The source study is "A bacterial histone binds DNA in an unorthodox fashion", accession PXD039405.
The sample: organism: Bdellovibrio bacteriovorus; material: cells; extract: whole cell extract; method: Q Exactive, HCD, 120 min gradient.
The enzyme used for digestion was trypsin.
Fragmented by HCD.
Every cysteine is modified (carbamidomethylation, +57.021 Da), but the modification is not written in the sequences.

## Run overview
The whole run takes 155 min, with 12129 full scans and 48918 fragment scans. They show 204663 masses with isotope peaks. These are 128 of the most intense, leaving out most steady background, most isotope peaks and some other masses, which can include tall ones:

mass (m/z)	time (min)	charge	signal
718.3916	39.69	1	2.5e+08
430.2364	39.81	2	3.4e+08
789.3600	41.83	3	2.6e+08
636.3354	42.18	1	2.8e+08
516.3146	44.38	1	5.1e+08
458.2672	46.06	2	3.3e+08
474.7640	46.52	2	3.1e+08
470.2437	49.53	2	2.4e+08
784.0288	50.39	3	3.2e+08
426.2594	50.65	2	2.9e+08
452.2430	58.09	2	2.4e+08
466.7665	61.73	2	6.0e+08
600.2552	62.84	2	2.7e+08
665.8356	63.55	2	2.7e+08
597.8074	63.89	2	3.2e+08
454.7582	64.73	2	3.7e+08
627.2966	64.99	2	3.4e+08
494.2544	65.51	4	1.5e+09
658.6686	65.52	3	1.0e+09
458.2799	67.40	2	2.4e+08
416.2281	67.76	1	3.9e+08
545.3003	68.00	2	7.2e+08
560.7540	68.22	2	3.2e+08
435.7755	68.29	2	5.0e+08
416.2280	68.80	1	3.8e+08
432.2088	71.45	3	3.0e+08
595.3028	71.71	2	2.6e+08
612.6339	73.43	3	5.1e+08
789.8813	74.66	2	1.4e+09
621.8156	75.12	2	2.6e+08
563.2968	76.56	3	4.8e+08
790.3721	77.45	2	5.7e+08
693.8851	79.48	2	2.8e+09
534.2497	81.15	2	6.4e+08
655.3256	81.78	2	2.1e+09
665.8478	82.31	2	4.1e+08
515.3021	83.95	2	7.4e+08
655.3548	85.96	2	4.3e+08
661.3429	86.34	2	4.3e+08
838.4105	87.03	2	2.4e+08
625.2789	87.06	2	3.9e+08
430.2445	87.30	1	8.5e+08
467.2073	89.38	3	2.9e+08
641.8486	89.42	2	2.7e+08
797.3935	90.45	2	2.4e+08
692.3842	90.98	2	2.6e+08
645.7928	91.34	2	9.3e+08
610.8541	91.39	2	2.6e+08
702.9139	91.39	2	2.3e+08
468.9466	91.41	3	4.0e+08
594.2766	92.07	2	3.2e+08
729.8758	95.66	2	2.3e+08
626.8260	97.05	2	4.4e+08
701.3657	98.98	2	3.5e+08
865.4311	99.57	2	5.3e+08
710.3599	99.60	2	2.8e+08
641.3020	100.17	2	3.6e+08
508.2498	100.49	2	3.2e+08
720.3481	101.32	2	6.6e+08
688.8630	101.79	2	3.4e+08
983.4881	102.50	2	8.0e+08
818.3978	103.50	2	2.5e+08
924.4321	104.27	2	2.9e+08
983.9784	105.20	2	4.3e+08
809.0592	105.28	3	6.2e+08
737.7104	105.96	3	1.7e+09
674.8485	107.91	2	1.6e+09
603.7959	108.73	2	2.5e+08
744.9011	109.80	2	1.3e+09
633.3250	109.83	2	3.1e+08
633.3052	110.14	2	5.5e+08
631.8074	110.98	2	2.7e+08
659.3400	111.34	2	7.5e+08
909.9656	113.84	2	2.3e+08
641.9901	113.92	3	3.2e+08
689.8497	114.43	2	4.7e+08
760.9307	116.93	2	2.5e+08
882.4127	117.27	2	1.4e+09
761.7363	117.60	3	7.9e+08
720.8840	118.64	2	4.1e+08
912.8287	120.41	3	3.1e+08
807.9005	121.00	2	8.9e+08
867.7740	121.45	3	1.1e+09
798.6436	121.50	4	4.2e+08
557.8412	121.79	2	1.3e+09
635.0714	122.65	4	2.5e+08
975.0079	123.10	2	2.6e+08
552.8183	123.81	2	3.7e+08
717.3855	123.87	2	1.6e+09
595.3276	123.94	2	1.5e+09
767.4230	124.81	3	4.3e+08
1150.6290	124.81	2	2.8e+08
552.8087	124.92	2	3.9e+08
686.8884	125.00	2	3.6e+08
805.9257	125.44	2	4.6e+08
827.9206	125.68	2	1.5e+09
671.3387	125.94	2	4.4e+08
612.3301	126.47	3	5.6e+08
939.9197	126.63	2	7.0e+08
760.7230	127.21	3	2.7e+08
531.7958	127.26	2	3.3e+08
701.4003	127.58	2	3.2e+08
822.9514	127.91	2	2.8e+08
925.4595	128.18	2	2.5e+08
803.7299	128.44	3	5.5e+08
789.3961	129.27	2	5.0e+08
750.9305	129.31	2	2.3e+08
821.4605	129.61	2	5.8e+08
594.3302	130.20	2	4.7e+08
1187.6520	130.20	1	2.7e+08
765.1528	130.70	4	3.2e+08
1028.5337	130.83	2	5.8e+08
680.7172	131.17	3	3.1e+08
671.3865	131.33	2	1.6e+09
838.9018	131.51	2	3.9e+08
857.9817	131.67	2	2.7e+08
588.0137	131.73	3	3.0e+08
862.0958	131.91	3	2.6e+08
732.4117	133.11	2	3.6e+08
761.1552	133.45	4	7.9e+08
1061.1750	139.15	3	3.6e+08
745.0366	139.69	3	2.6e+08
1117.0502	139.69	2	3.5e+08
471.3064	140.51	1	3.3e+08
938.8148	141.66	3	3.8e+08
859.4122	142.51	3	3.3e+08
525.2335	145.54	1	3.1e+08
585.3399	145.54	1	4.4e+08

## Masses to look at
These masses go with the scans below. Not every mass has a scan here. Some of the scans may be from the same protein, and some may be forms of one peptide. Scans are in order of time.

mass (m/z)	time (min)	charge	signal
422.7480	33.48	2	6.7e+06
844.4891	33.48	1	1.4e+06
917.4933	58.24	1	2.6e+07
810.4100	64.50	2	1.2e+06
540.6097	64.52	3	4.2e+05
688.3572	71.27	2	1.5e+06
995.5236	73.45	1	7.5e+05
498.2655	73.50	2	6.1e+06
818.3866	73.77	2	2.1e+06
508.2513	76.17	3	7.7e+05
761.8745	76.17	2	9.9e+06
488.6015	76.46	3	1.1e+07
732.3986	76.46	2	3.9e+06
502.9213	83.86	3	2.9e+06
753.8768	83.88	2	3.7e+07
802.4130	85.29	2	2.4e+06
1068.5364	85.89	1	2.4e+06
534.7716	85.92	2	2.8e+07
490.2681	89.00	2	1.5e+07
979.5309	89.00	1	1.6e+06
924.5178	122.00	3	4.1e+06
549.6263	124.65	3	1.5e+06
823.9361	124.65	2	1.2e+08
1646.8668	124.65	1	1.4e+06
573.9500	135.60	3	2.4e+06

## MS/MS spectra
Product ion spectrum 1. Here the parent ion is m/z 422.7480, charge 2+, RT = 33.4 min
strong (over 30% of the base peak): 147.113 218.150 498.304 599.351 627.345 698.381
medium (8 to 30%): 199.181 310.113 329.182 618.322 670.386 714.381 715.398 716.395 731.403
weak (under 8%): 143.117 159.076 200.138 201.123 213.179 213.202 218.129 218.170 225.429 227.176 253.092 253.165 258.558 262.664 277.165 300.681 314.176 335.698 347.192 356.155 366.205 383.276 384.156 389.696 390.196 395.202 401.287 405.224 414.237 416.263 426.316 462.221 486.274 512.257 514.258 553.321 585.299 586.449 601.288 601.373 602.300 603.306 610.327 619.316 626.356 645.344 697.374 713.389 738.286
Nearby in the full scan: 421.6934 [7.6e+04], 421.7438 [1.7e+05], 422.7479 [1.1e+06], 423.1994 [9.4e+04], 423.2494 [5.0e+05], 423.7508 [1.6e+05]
Ranking:
1) LLRDEAK, firm
Source protein: Electron transfer flavoprotein subunit beta (etfB, Q6MRQ2)
Fragment assignments: 147.113: y1, 199.181: a2, 200.138: y2-H2O, 201.123: y2-NH3, 218.150: y2, 227.176: b2, 314.176: b5++, 329.182: y3-H2O, 347.192: y3, 366.205: y6++, 383.276: b3, 414.237: p-NH3++, 462.221: y4, 498.304: b4, 514.258: int. LRDE, 599.351: a5, 601.288: y5-NH3, 618.322: y5, 627.345: b5, 670.386: a6, 698.381: b6, 713.389: y6-H2O, 714.381: y6-NH3, 731.403: y6

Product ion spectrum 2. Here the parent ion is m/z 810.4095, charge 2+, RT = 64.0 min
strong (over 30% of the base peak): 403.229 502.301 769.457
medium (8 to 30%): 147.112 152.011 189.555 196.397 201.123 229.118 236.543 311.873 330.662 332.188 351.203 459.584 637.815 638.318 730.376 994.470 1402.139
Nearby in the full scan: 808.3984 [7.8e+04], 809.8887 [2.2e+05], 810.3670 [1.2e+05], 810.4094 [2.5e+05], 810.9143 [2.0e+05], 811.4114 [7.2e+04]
Ranking:
1) EVVQM(ox)M(ox)TPAVVAANK, good
Source protein: Electron transfer flavoprotein subunit beta (etfB, Q6MRQ2)
Fragment assignments: 147.112: y1, 201.123: a2, 229.118: b2, 332.188: y3, 403.229: y4, 502.301: y5, 637.815: y12-H2O++, 638.318: y12-NH3++, 769.457: y8

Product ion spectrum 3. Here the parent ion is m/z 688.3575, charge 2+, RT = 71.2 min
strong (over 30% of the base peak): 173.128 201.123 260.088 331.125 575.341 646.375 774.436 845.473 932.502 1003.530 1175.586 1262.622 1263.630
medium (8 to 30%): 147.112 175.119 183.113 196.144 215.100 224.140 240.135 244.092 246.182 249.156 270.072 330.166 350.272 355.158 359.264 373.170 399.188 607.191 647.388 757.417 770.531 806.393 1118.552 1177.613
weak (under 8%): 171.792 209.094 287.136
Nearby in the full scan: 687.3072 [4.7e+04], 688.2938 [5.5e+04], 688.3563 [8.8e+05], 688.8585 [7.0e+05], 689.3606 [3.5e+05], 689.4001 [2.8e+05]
Ranking:
1) LSGDASAQASELVK, firm
Source protein: Electron transfer flavoprotein subunit beta (etfB, Q6MRQ2)
Fragment assignments: 147.112: y1, 173.128: a2, 183.113: b2-H2O, 201.123: b2, 240.135: b3-H2O, 244.092: int. GDA, 246.182: y2, 260.088: int. SGD, 287.136: int. SAQ, 330.166: int. SEL, 331.125: int. SGDA, 355.158: b4-H2O, 359.264: y3, 373.170: b4, 575.341: y5, 646.375: y6, 757.417: y7-NH3, 774.436: y7, 845.473: y8, 932.502: y9, 1003.530: y10, 1118.552: y11, 1175.586: y12, 1262.622: y13, 1263.630: y13 isotope

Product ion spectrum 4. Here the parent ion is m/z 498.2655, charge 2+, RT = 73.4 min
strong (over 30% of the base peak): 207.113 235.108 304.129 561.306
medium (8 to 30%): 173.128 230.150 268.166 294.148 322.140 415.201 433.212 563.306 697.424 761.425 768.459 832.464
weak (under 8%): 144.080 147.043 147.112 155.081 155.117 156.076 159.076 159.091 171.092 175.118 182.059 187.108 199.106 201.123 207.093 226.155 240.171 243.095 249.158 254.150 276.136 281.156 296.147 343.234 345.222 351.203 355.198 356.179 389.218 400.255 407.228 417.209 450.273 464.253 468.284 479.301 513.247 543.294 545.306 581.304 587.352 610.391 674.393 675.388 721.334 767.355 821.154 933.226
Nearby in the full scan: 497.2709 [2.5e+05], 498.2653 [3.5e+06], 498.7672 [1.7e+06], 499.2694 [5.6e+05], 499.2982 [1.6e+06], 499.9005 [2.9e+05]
Ranking:
1) YASLPGIM(ox)K, firm
Source protein: Electron transfer flavoprotein subunit beta (etfB, Q6MRQ2)
Fragment assignments: 147.112: y1, 155.081: int. PG, 159.076: int. AS, 173.128: int. SL-CO, 201.123: int. SL, 207.113: a2, 230.150: y2-CH4SO, 235.108: b2, 249.158: y5-CH4SO++, 268.166: int. LPG, 276.136: y2-H2O, 281.156: y5++, 294.148: y2, 304.129: b3-H2O, 322.140: b3, 343.234: y3-CH4SO, 355.198: int. SLPG, 389.218: y3-H2O, 400.255: y4-CH4SO, 407.228: y3, 415.201: int. PGIM(ox), 417.209: b4-H2O, 464.253: y4, 561.306: y5, 610.391: y6-CH4SO, 674.393: y6, 697.424: y7-CH4SO, 761.425: y7, 768.459: y8-CH4SO, 832.464: y8

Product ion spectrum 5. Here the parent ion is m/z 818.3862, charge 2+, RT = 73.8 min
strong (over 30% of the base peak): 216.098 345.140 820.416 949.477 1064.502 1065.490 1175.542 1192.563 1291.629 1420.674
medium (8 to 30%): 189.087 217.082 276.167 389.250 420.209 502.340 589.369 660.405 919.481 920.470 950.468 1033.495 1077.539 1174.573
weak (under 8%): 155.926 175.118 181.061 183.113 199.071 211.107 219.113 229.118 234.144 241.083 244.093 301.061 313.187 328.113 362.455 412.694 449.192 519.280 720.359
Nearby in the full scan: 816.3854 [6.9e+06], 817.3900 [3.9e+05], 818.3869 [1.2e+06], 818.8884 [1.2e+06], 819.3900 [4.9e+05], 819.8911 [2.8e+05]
Ranking:
1) SQEVQDECASIITR, firm
Source protein: Uncharacterized protein (Bd0885, Q6MPG9)
Fragment assignments: 175.118: y1, 199.071: b2-NH3, 211.107: int. EV-H2O, 216.098: b2, 229.118: int. EV, 244.093: int. QD, 276.167: y2, 328.113: b3-NH3, 345.140: b3, 389.250: y3, 502.340: y4, 589.369: y5, 660.405: y6, 949.477: y8, 1064.502: y9, 1175.542: y10-NH3, 1192.563: y10, 1291.629: y11, 1420.674: y12

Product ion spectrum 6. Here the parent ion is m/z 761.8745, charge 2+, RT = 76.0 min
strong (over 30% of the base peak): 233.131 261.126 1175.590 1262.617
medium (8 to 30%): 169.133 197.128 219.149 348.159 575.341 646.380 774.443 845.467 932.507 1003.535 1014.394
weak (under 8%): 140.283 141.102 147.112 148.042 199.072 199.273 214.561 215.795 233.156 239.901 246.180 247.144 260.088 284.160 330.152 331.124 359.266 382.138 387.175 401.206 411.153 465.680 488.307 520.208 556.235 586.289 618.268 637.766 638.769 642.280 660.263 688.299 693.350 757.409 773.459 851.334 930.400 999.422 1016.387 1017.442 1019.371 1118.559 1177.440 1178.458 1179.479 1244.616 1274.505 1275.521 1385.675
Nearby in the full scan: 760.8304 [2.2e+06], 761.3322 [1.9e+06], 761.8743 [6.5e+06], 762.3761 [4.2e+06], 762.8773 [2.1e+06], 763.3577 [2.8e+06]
Relative to scan 3, this peptide measures about 147.03 Da heavier. Shared peaks include scan 3's y6, y7, y8, y9, y10, y11, y12 and y13. Shifted by that mass: scan 3's b2 to 348.159 (b3 here), b4 to 520.208 (b5 here).
Ranking:
1) M(ox)LSGDASAQASELVK, firm
Source protein: Electron transfer flavoprotein subunit beta (etfB, Q6MRQ2)
Fragment assignments: 147.112: y1, 197.128: b2-CH4SO, 233.131: a2, 246.180: y2, 260.088: int. SGD, 261.126: b2, 284.160: b3-CH4SO, 330.152: b3-H2O, 331.124: int. SGDA, 348.159: b3, 359.266: y3, 387.175: b4-H2O, 401.206: int. ASEL, 488.307: y4, 520.208: b5, 575.341: y5, 646.380: y6, 660.263: b7-H2O, 757.409: y7-NH3, 774.443: y7, 845.467: y8, 930.400: b10-H2O, 932.507: y9, 1003.535: y10, 1017.442: b11-H2O, 1118.559: y11, 1175.590: y12, 1244.616: y13-H2O, 1262.617: y13

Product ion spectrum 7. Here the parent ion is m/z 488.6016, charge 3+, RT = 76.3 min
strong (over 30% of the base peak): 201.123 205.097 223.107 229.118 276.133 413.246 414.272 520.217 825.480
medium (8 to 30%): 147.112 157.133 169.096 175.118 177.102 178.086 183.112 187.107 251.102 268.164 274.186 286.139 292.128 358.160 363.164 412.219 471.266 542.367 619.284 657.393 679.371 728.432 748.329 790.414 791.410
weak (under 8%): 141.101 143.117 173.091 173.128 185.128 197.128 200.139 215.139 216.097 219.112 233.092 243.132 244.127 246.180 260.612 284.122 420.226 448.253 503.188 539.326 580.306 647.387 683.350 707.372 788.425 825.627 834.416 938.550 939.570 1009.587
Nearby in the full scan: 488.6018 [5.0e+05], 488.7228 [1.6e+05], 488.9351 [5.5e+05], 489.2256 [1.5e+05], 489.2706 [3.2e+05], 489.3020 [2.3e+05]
Ranking:
1) YSGFALPADKPAVK, firm
Source protein: Electron transfer flavoprotein subunit beta (etfB, Q6MRQ2)
Fragment assignments: 147.112: y1, 223.107: a2, 233.092: b2-H2O, 246.180: y2, 251.102: b2, 268.164: int. PAV, 276.133: int. GFA, 284.122: int. PAD, 292.128: int. SGF, 363.164: int. SGFA, 412.219: int. PADK, 413.246: y8++, 414.272: y4, 542.367: y5, 580.306: int. PADKPA, 657.393: y6, 728.432: y7, 825.480: y8, 938.550: y9, 1009.587: y10

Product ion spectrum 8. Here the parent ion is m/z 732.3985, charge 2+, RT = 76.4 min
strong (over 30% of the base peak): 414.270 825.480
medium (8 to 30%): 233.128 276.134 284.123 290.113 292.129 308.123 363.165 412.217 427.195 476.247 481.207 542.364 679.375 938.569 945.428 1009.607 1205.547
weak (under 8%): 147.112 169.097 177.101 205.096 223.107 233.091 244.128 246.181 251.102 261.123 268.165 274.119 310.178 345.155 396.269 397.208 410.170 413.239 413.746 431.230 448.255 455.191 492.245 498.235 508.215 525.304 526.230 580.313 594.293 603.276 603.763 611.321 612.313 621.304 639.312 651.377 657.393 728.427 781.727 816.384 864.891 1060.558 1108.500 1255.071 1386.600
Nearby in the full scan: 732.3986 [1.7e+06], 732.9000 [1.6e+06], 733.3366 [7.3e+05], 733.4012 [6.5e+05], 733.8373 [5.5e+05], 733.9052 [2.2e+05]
The same neutral mass as scan 7, in a different charge state and at about the same time. Recurring here: that scan's y4, y5, y6, y7, y8, y8++, y9 and y10.
Ranking:
1) YSGFALPADKPAVK, firm
Source protein: Electron transfer flavoprotein subunit beta (etfB, Q6MRQ2)
Fragment assignments: 147.112: y1, 169.097: int. PA, 177.101: int. GF-CO, 205.096: int. GF, 223.107: a2, 233.091: b2-H2O, 244.128: int. DK, 246.181: y2, 251.102: b2, 268.165: int. PAV, 274.119: int. SGF-H2O, 276.134: int. GFA, 284.123: int. PAD, 290.113: b3-H2O, 292.129: int. SGF, 308.123: b3, 363.165: int. SGFA, 397.208: int. LPAD, 412.217: int. PADK, 413.239: y8++, 414.270: y4, 427.195: a4, 455.191: b4, 498.235: a5, 508.215: b5-H2O, 526.230: b5, 542.364: y5, 611.321: a6, 621.304: b6-H2O, 639.312: b6, 657.393: y6, 728.427: y7, 825.480: y8, 938.569: y9, 1009.607: y10

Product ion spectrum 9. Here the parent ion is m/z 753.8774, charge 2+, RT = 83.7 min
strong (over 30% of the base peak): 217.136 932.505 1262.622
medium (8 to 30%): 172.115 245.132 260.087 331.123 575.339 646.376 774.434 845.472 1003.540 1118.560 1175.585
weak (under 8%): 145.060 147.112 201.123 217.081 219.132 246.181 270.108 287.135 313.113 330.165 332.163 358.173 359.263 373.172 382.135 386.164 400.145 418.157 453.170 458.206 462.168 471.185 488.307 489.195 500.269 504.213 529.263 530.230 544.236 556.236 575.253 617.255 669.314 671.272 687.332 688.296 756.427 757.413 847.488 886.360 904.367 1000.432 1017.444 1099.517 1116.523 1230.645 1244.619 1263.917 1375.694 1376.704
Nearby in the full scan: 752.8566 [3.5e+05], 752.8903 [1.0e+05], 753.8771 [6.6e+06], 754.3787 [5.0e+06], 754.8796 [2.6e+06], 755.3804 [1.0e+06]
Against scan 6, this peptide measures about 15.99 Da lighter. The peaks in common include scan 6's y6, y7, y8, y9, y10, y11, y12 and y13. Moved by the same mass: that scan's b2 to 245.132, b3 to 332.163, b5 to 504.213.
Ranking:
1) MLSGDASAQASELVK, firm
Source protein: Electron transfer flavoprotein subunit beta (etfB, Q6MRQ2)
Fragment assignments: 145.060: int. SG, 147.112: y1, 201.123: int. LS, 217.081: int. SE, 217.136: a2, 245.132: b2, 246.181: y2, 260.087: int. SGD, 287.135: int. SAQ, 330.165: int. SEL, 331.123: int. SGDA, 332.163: b3, 358.173: int. ASAQ, 359.263: y3, 373.172: int. LSGD, 488.307: y4, 504.213: b5, 575.253: b6, 575.339: y5, 646.376: y6, 756.427: y7-H2O, 757.413: y7-NH3, 774.434: y7, 845.472: y8, 932.505: y9, 1003.540: y10, 1118.560: y11, 1175.585: y12, 1244.619: y13-H2O, 1262.622: y13, 1375.694: y14, 1376.704: y14 isotope

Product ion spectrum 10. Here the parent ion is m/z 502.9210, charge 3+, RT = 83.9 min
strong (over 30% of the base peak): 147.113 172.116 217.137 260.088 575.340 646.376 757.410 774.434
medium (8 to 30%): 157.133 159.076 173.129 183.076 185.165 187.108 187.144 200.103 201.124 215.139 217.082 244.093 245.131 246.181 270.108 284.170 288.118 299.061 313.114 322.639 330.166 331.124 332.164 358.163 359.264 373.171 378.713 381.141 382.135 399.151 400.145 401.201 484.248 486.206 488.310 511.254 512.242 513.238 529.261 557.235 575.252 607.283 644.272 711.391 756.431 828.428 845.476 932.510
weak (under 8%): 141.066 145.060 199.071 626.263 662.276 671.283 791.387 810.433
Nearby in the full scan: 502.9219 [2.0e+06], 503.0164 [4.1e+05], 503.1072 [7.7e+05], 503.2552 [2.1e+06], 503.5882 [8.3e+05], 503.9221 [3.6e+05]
The same neutral mass as scan 9, at another charge and at about the same time. Shared peaks include scan 9's y2, y3, y4, y5, y6, y7, y8 and y9.
Ranking:
1) MLSGDASAQASELVK, good
Source protein: Electron transfer flavoprotein subunit beta (etfB, Q6MRQ2)
Fragment assignments: 141.066: int. AS-H2O, 145.060: int. SG, 147.113: y1, 159.076: int. AS, 173.129: int. LS-CO, 199.071: int. SE-H2O, 200.103: int. AQ, 201.124: int. LS, 217.082: int. SE, 217.137: a2, 244.093: int. GDA, 245.131: b2, 246.181: y2, 260.088: int. SGD, 270.108: int. ASE-H2O, 288.118: int. ASE, 330.166: int. SEL, 331.124: int. SGDA, 332.164: b3, 359.264: y3, 373.171: int. LSGD, 378.713: y7-H2O++, 401.201: int. ASEL, 486.206: b5-H2O, 488.310: y4, 557.235: b6-H2O, 575.252: b6, 575.340: y5, 644.272: b7-H2O, 646.376: y6, 662.276: b7, 756.431: y7-H2O, 757.410: y7-NH3, 774.434: y7, 845.476: y8, 932.510: y9

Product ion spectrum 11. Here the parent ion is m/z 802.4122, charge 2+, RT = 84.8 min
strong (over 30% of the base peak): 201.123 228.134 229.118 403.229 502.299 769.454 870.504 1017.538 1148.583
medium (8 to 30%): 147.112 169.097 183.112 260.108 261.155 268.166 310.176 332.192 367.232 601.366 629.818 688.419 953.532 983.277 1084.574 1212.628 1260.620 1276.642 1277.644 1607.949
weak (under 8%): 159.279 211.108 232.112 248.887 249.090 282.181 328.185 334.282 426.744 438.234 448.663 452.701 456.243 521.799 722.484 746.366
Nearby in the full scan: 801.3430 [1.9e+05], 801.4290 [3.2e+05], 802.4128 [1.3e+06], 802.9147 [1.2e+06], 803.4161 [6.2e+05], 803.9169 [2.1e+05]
Relative to scan 2, the neutral mass is about 15.99 Da lighter. Recurring here: that scan's b2, y1, y3, y4, y5 and y8.
Ranking:
1) EVVQMM(ox)TPAVVAANK, firm
Source protein: Electron transfer flavoprotein subunit beta (etfB, Q6MRQ2)
Fragment assignments: 147.112: y1, 169.097: int. PA, 201.123: a2, 211.108: b2-H2O, 228.134: int. VQ, 229.118: b2, 232.112: int. QM-CO, 249.090: int. M(ox)T, 260.108: int. QM, 261.155: y2, 268.166: int. PAV, 310.176: b3-H2O, 328.185: b3, 332.192: y3, 367.232: int. PAVV, 403.229: y4, 426.744: y9-H2O++, 438.234: b4-H2O, 456.243: b4, 502.299: y5, 601.366: y6, 629.818: y12-H2O++, 769.454: y8, 870.504: y9, 1017.538: y10, 1084.574: y11-CH4SO, 1148.583: y11, 1276.642: y12, 1277.644: y12 isotope

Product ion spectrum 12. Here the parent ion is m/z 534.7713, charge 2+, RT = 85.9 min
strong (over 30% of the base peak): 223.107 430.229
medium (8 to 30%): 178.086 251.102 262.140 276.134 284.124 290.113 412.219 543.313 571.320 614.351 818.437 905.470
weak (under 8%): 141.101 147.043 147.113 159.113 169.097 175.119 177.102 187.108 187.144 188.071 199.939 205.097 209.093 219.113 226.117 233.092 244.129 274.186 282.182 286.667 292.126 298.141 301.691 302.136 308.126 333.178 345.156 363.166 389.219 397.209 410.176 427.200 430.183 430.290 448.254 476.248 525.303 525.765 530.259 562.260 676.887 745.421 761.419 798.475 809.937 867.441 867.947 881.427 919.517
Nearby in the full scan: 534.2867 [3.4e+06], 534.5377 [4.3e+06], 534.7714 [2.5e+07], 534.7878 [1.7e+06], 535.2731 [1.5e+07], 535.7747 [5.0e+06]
Against scan 8, the neutral mass is about 395.25 Da lighter. The peaks in common include that scan's b2, b3 and y1. Moved by the same mass: that scan's y6 to 262.140 (y2 here), y7 to 333.178 (y3 here), y8 to 430.229 (y4 here), y9 to 543.313 (y5 here), y10 to 614.351 (y6 here).
Ranking:
1) YSGFALPADK, firm
Source protein: Electron transfer flavoprotein subunit beta (etfB, Q6MRQ2)
Fragment assignments: 141.101: int. PA-CO, 147.113: y1, 169.097: int. PA, 177.102: int. GF-CO, 205.097: int. GF, 219.113: int. FA, 223.107: a2, 233.092: b2-H2O, 244.129: y2-H2O, 251.102: b2, 262.140: y2, 276.134: int. GFA, 282.182: int. ALP, 284.124: int. PAD, 290.113: b3-H2O, 292.126: int. SGF, 308.126: b3, 333.178: y3, 363.166: int. SGFA, 389.219: int. GFAL, 397.209: int. LPAD, 412.219: y4-H2O, 430.229: y4, 525.303: y5-H2O, 525.765: p-H2O++, 543.313: y5, 614.351: y6, 761.419: y7, 818.437: y8, 905.470: y9

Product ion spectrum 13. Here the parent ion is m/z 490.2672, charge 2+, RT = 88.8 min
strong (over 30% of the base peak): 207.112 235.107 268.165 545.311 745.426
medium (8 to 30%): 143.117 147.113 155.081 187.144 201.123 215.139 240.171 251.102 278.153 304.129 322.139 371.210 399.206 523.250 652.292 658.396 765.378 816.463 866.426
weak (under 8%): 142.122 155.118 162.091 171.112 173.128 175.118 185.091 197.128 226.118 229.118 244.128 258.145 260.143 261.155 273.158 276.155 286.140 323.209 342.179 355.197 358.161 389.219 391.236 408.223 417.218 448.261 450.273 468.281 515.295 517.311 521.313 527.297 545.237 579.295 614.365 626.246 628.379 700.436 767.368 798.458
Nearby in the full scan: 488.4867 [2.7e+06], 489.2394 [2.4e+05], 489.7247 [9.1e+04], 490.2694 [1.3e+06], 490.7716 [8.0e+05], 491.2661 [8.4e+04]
Compared with scan 4, the neutral mass is about 16.00 Da lighter. The peaks in common include that scan's b2, b3 and y1. Shifted by that mass, divided by the ion's charge: scan 4's y2 to 278.153, y3 to 391.236, y4 to 448.261, y5 to 545.311, y5++ to 273.158.
Ranking:
1) YASLPGIMK, firm
Source protein: Electron transfer flavoprotein subunit beta (etfB, Q6MRQ2)
Fragment assignments: 143.117: int. GI-CO, 147.113: y1, 155.081: int. PG, 171.112: int. GI, 173.128: int. SL-CO, 201.123: int. SL, 207.112: a2, 235.107: b2, 260.143: y2-H2O, 268.165: int. LPG, 273.158: y5++, 278.153: y2, 304.129: b3-H2O, 322.139: b3, 355.197: int. SLPG, 391.236: y3, 399.206: int. PGIM, 448.261: y4, 545.311: y5, 658.396: y6, 745.426: y7, 798.458: y8-H2O, 816.463: y8

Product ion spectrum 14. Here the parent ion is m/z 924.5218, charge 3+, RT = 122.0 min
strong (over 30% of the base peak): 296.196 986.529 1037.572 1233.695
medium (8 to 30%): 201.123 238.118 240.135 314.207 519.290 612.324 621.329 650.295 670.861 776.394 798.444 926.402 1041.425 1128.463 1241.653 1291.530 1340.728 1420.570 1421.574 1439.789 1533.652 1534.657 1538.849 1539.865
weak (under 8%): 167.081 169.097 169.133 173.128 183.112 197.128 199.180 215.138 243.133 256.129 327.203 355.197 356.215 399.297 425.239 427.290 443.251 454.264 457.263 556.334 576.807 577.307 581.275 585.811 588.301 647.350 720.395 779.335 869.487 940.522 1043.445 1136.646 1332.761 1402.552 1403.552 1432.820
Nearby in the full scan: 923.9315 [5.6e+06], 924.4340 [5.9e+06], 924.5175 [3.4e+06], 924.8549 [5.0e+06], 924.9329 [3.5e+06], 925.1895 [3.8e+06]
Ranking:
1) VEAPHIEPIPSAVVVPVPAAPTVSAAPR, good
Source protein: Putative multidrug efflux transporter (Bd1753, Q6MM86)
Fragment assignments: 169.097: int. AP, 169.133: int. VP-CO, 197.128: int. VP, 201.123: a2, 215.138: int. IE-CO, 238.118: int. PSA-H2O, 240.135: int. PAA, 243.133: int. IE, 256.129: int. PSA, 296.196: int. VVP, 355.197: int. PSAV, 454.264: int. PSAVV, 519.290: y11++, 576.807: b11-H2O++, 577.307: b11-H2O++ isotope, 585.811: b11++, 612.324: b12-H2O++, 621.329: b12++, 647.350: b6, 670.861: b13++, 720.395: b14++, 776.394: b7, 798.444: y8, 869.487: y9, 940.522: y10, 986.529: b9, 1037.572: y11, 1136.646: y12, 1233.695: y13, 1241.653: b12, 1332.761: y14, 1340.728: b13, 1439.789: b14, 1538.849: b15, 1539.865: b15 isotope

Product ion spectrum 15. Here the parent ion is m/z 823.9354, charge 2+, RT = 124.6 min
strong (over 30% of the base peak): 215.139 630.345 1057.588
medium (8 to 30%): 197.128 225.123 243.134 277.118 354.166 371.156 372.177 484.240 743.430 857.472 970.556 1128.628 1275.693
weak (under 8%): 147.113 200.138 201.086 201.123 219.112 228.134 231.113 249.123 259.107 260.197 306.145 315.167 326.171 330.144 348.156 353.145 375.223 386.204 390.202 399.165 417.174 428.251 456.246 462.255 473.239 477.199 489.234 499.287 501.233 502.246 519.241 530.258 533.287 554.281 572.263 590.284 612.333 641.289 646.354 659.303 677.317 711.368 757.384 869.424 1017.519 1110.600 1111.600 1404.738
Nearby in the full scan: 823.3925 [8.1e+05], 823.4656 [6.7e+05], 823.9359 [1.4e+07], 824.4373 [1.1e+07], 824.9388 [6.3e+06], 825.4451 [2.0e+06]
Ranking:
1) EIEFASLNIPASDIK, firm
Source protein: Electron transfer flavoprotein subunit beta (etfB, Q6MRQ2)
Fragment assignments: 147.113: y1, 200.138: int. LN-CO, 201.123: int. SL, 215.139: a2, 219.112: int. FA, 225.123: b2-H2O, 228.134: int. LN, 243.134: b2, 249.123: int. EF-CO, 259.107: int. EF-H2O, 260.197: y2, 277.118: int. EF, 306.145: int. FAS, 315.167: int. SLN, 330.144: int. EFA-H2O, 348.156: int. EFA, 354.166: b3-H2O, 371.156: int. PASD, 372.177: b3, 375.223: y3, 386.204: int. ASLN, 390.202: int. IEF, 428.251: int. SLNI, 462.255: y4, 484.240: int. PASDI, 501.233: b4-H2O, 519.241: b4, 533.287: y5, 590.284: b5, 612.333: y6-H2O, 630.345: y6, 659.303: b6-H2O, 677.317: b6, 743.430: y7, 857.472: y8, 970.556: y9, 1017.519: b9, 1057.588: y10, 1111.600: y11-NH3, 1128.628: y11, 1275.693: y12, 1404.738: y13

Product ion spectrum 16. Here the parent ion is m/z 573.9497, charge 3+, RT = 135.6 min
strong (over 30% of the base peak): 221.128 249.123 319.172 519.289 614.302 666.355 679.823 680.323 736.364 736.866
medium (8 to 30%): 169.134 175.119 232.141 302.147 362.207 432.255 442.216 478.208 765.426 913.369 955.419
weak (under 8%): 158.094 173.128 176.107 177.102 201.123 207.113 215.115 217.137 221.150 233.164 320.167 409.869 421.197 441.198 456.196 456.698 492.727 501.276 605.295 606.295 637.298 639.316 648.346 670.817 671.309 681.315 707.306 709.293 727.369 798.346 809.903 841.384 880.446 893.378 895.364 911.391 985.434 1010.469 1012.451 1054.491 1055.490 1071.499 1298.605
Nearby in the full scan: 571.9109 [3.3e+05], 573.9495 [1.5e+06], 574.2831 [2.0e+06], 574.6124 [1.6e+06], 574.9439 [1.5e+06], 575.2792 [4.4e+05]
Ranking: unassigned

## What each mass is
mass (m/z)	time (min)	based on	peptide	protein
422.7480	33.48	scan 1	LLRDEAK	etfB
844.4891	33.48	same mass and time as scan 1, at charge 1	LLRDEAK	etfB
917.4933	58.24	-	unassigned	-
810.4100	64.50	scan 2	EVVQM(ox)M(ox)TPAVVAANK	etfB
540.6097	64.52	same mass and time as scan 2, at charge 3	EVVQM(ox)M(ox)TPAVVAANK	etfB
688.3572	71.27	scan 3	LSGDASAQASELVK	etfB
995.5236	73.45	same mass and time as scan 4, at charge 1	YASLPGIM(ox)K	etfB
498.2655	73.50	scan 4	YASLPGIM(ox)K	etfB
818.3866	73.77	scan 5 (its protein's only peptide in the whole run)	SQEVQDECASIITR	Uncharacterized protein (Q6MPG9) (rests on one peptide)
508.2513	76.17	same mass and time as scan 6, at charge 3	M(ox)LSGDASAQASELVK	etfB
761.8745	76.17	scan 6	M(ox)LSGDASAQASELVK	etfB
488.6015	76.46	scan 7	YSGFALPADKPAVK	etfB
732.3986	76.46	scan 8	YSGFALPADKPAVK	etfB
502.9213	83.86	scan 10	MLSGDASAQASELVK	etfB
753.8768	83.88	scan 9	MLSGDASAQASELVK	etfB
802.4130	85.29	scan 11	EVVQMM(ox)TPAVVAANK	etfB
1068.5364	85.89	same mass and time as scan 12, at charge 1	YSGFALPADK	etfB
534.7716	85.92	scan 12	YSGFALPADK	etfB
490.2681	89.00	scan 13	YASLPGIMK	etfB
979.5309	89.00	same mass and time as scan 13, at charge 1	YASLPGIMK	etfB
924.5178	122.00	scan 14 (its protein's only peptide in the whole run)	VEAPHIEPIPSAVVVPVPAAPTVSAAPR	Putative multidrug efflux transporter (Q6MM86) (rests on one peptide)
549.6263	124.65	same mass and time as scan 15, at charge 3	EIEFASLNIPASDIK	etfB
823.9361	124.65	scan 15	EIEFASLNIPASDIK	etfB
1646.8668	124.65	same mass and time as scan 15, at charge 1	EIEFASLNIPASDIK	etfB
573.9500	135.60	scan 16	unassigned	-

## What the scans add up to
- Scans 1, 2, 3, 4, 6, 7, 8, 9, 10, 11, 12, 13 and 15: 8 peptides of Electron transfer flavoprotein subunit beta (etfB, Q6MRQ2). These scans cover residues 166-180, 187-195, 203-217 and 220-255 of its 257 residues.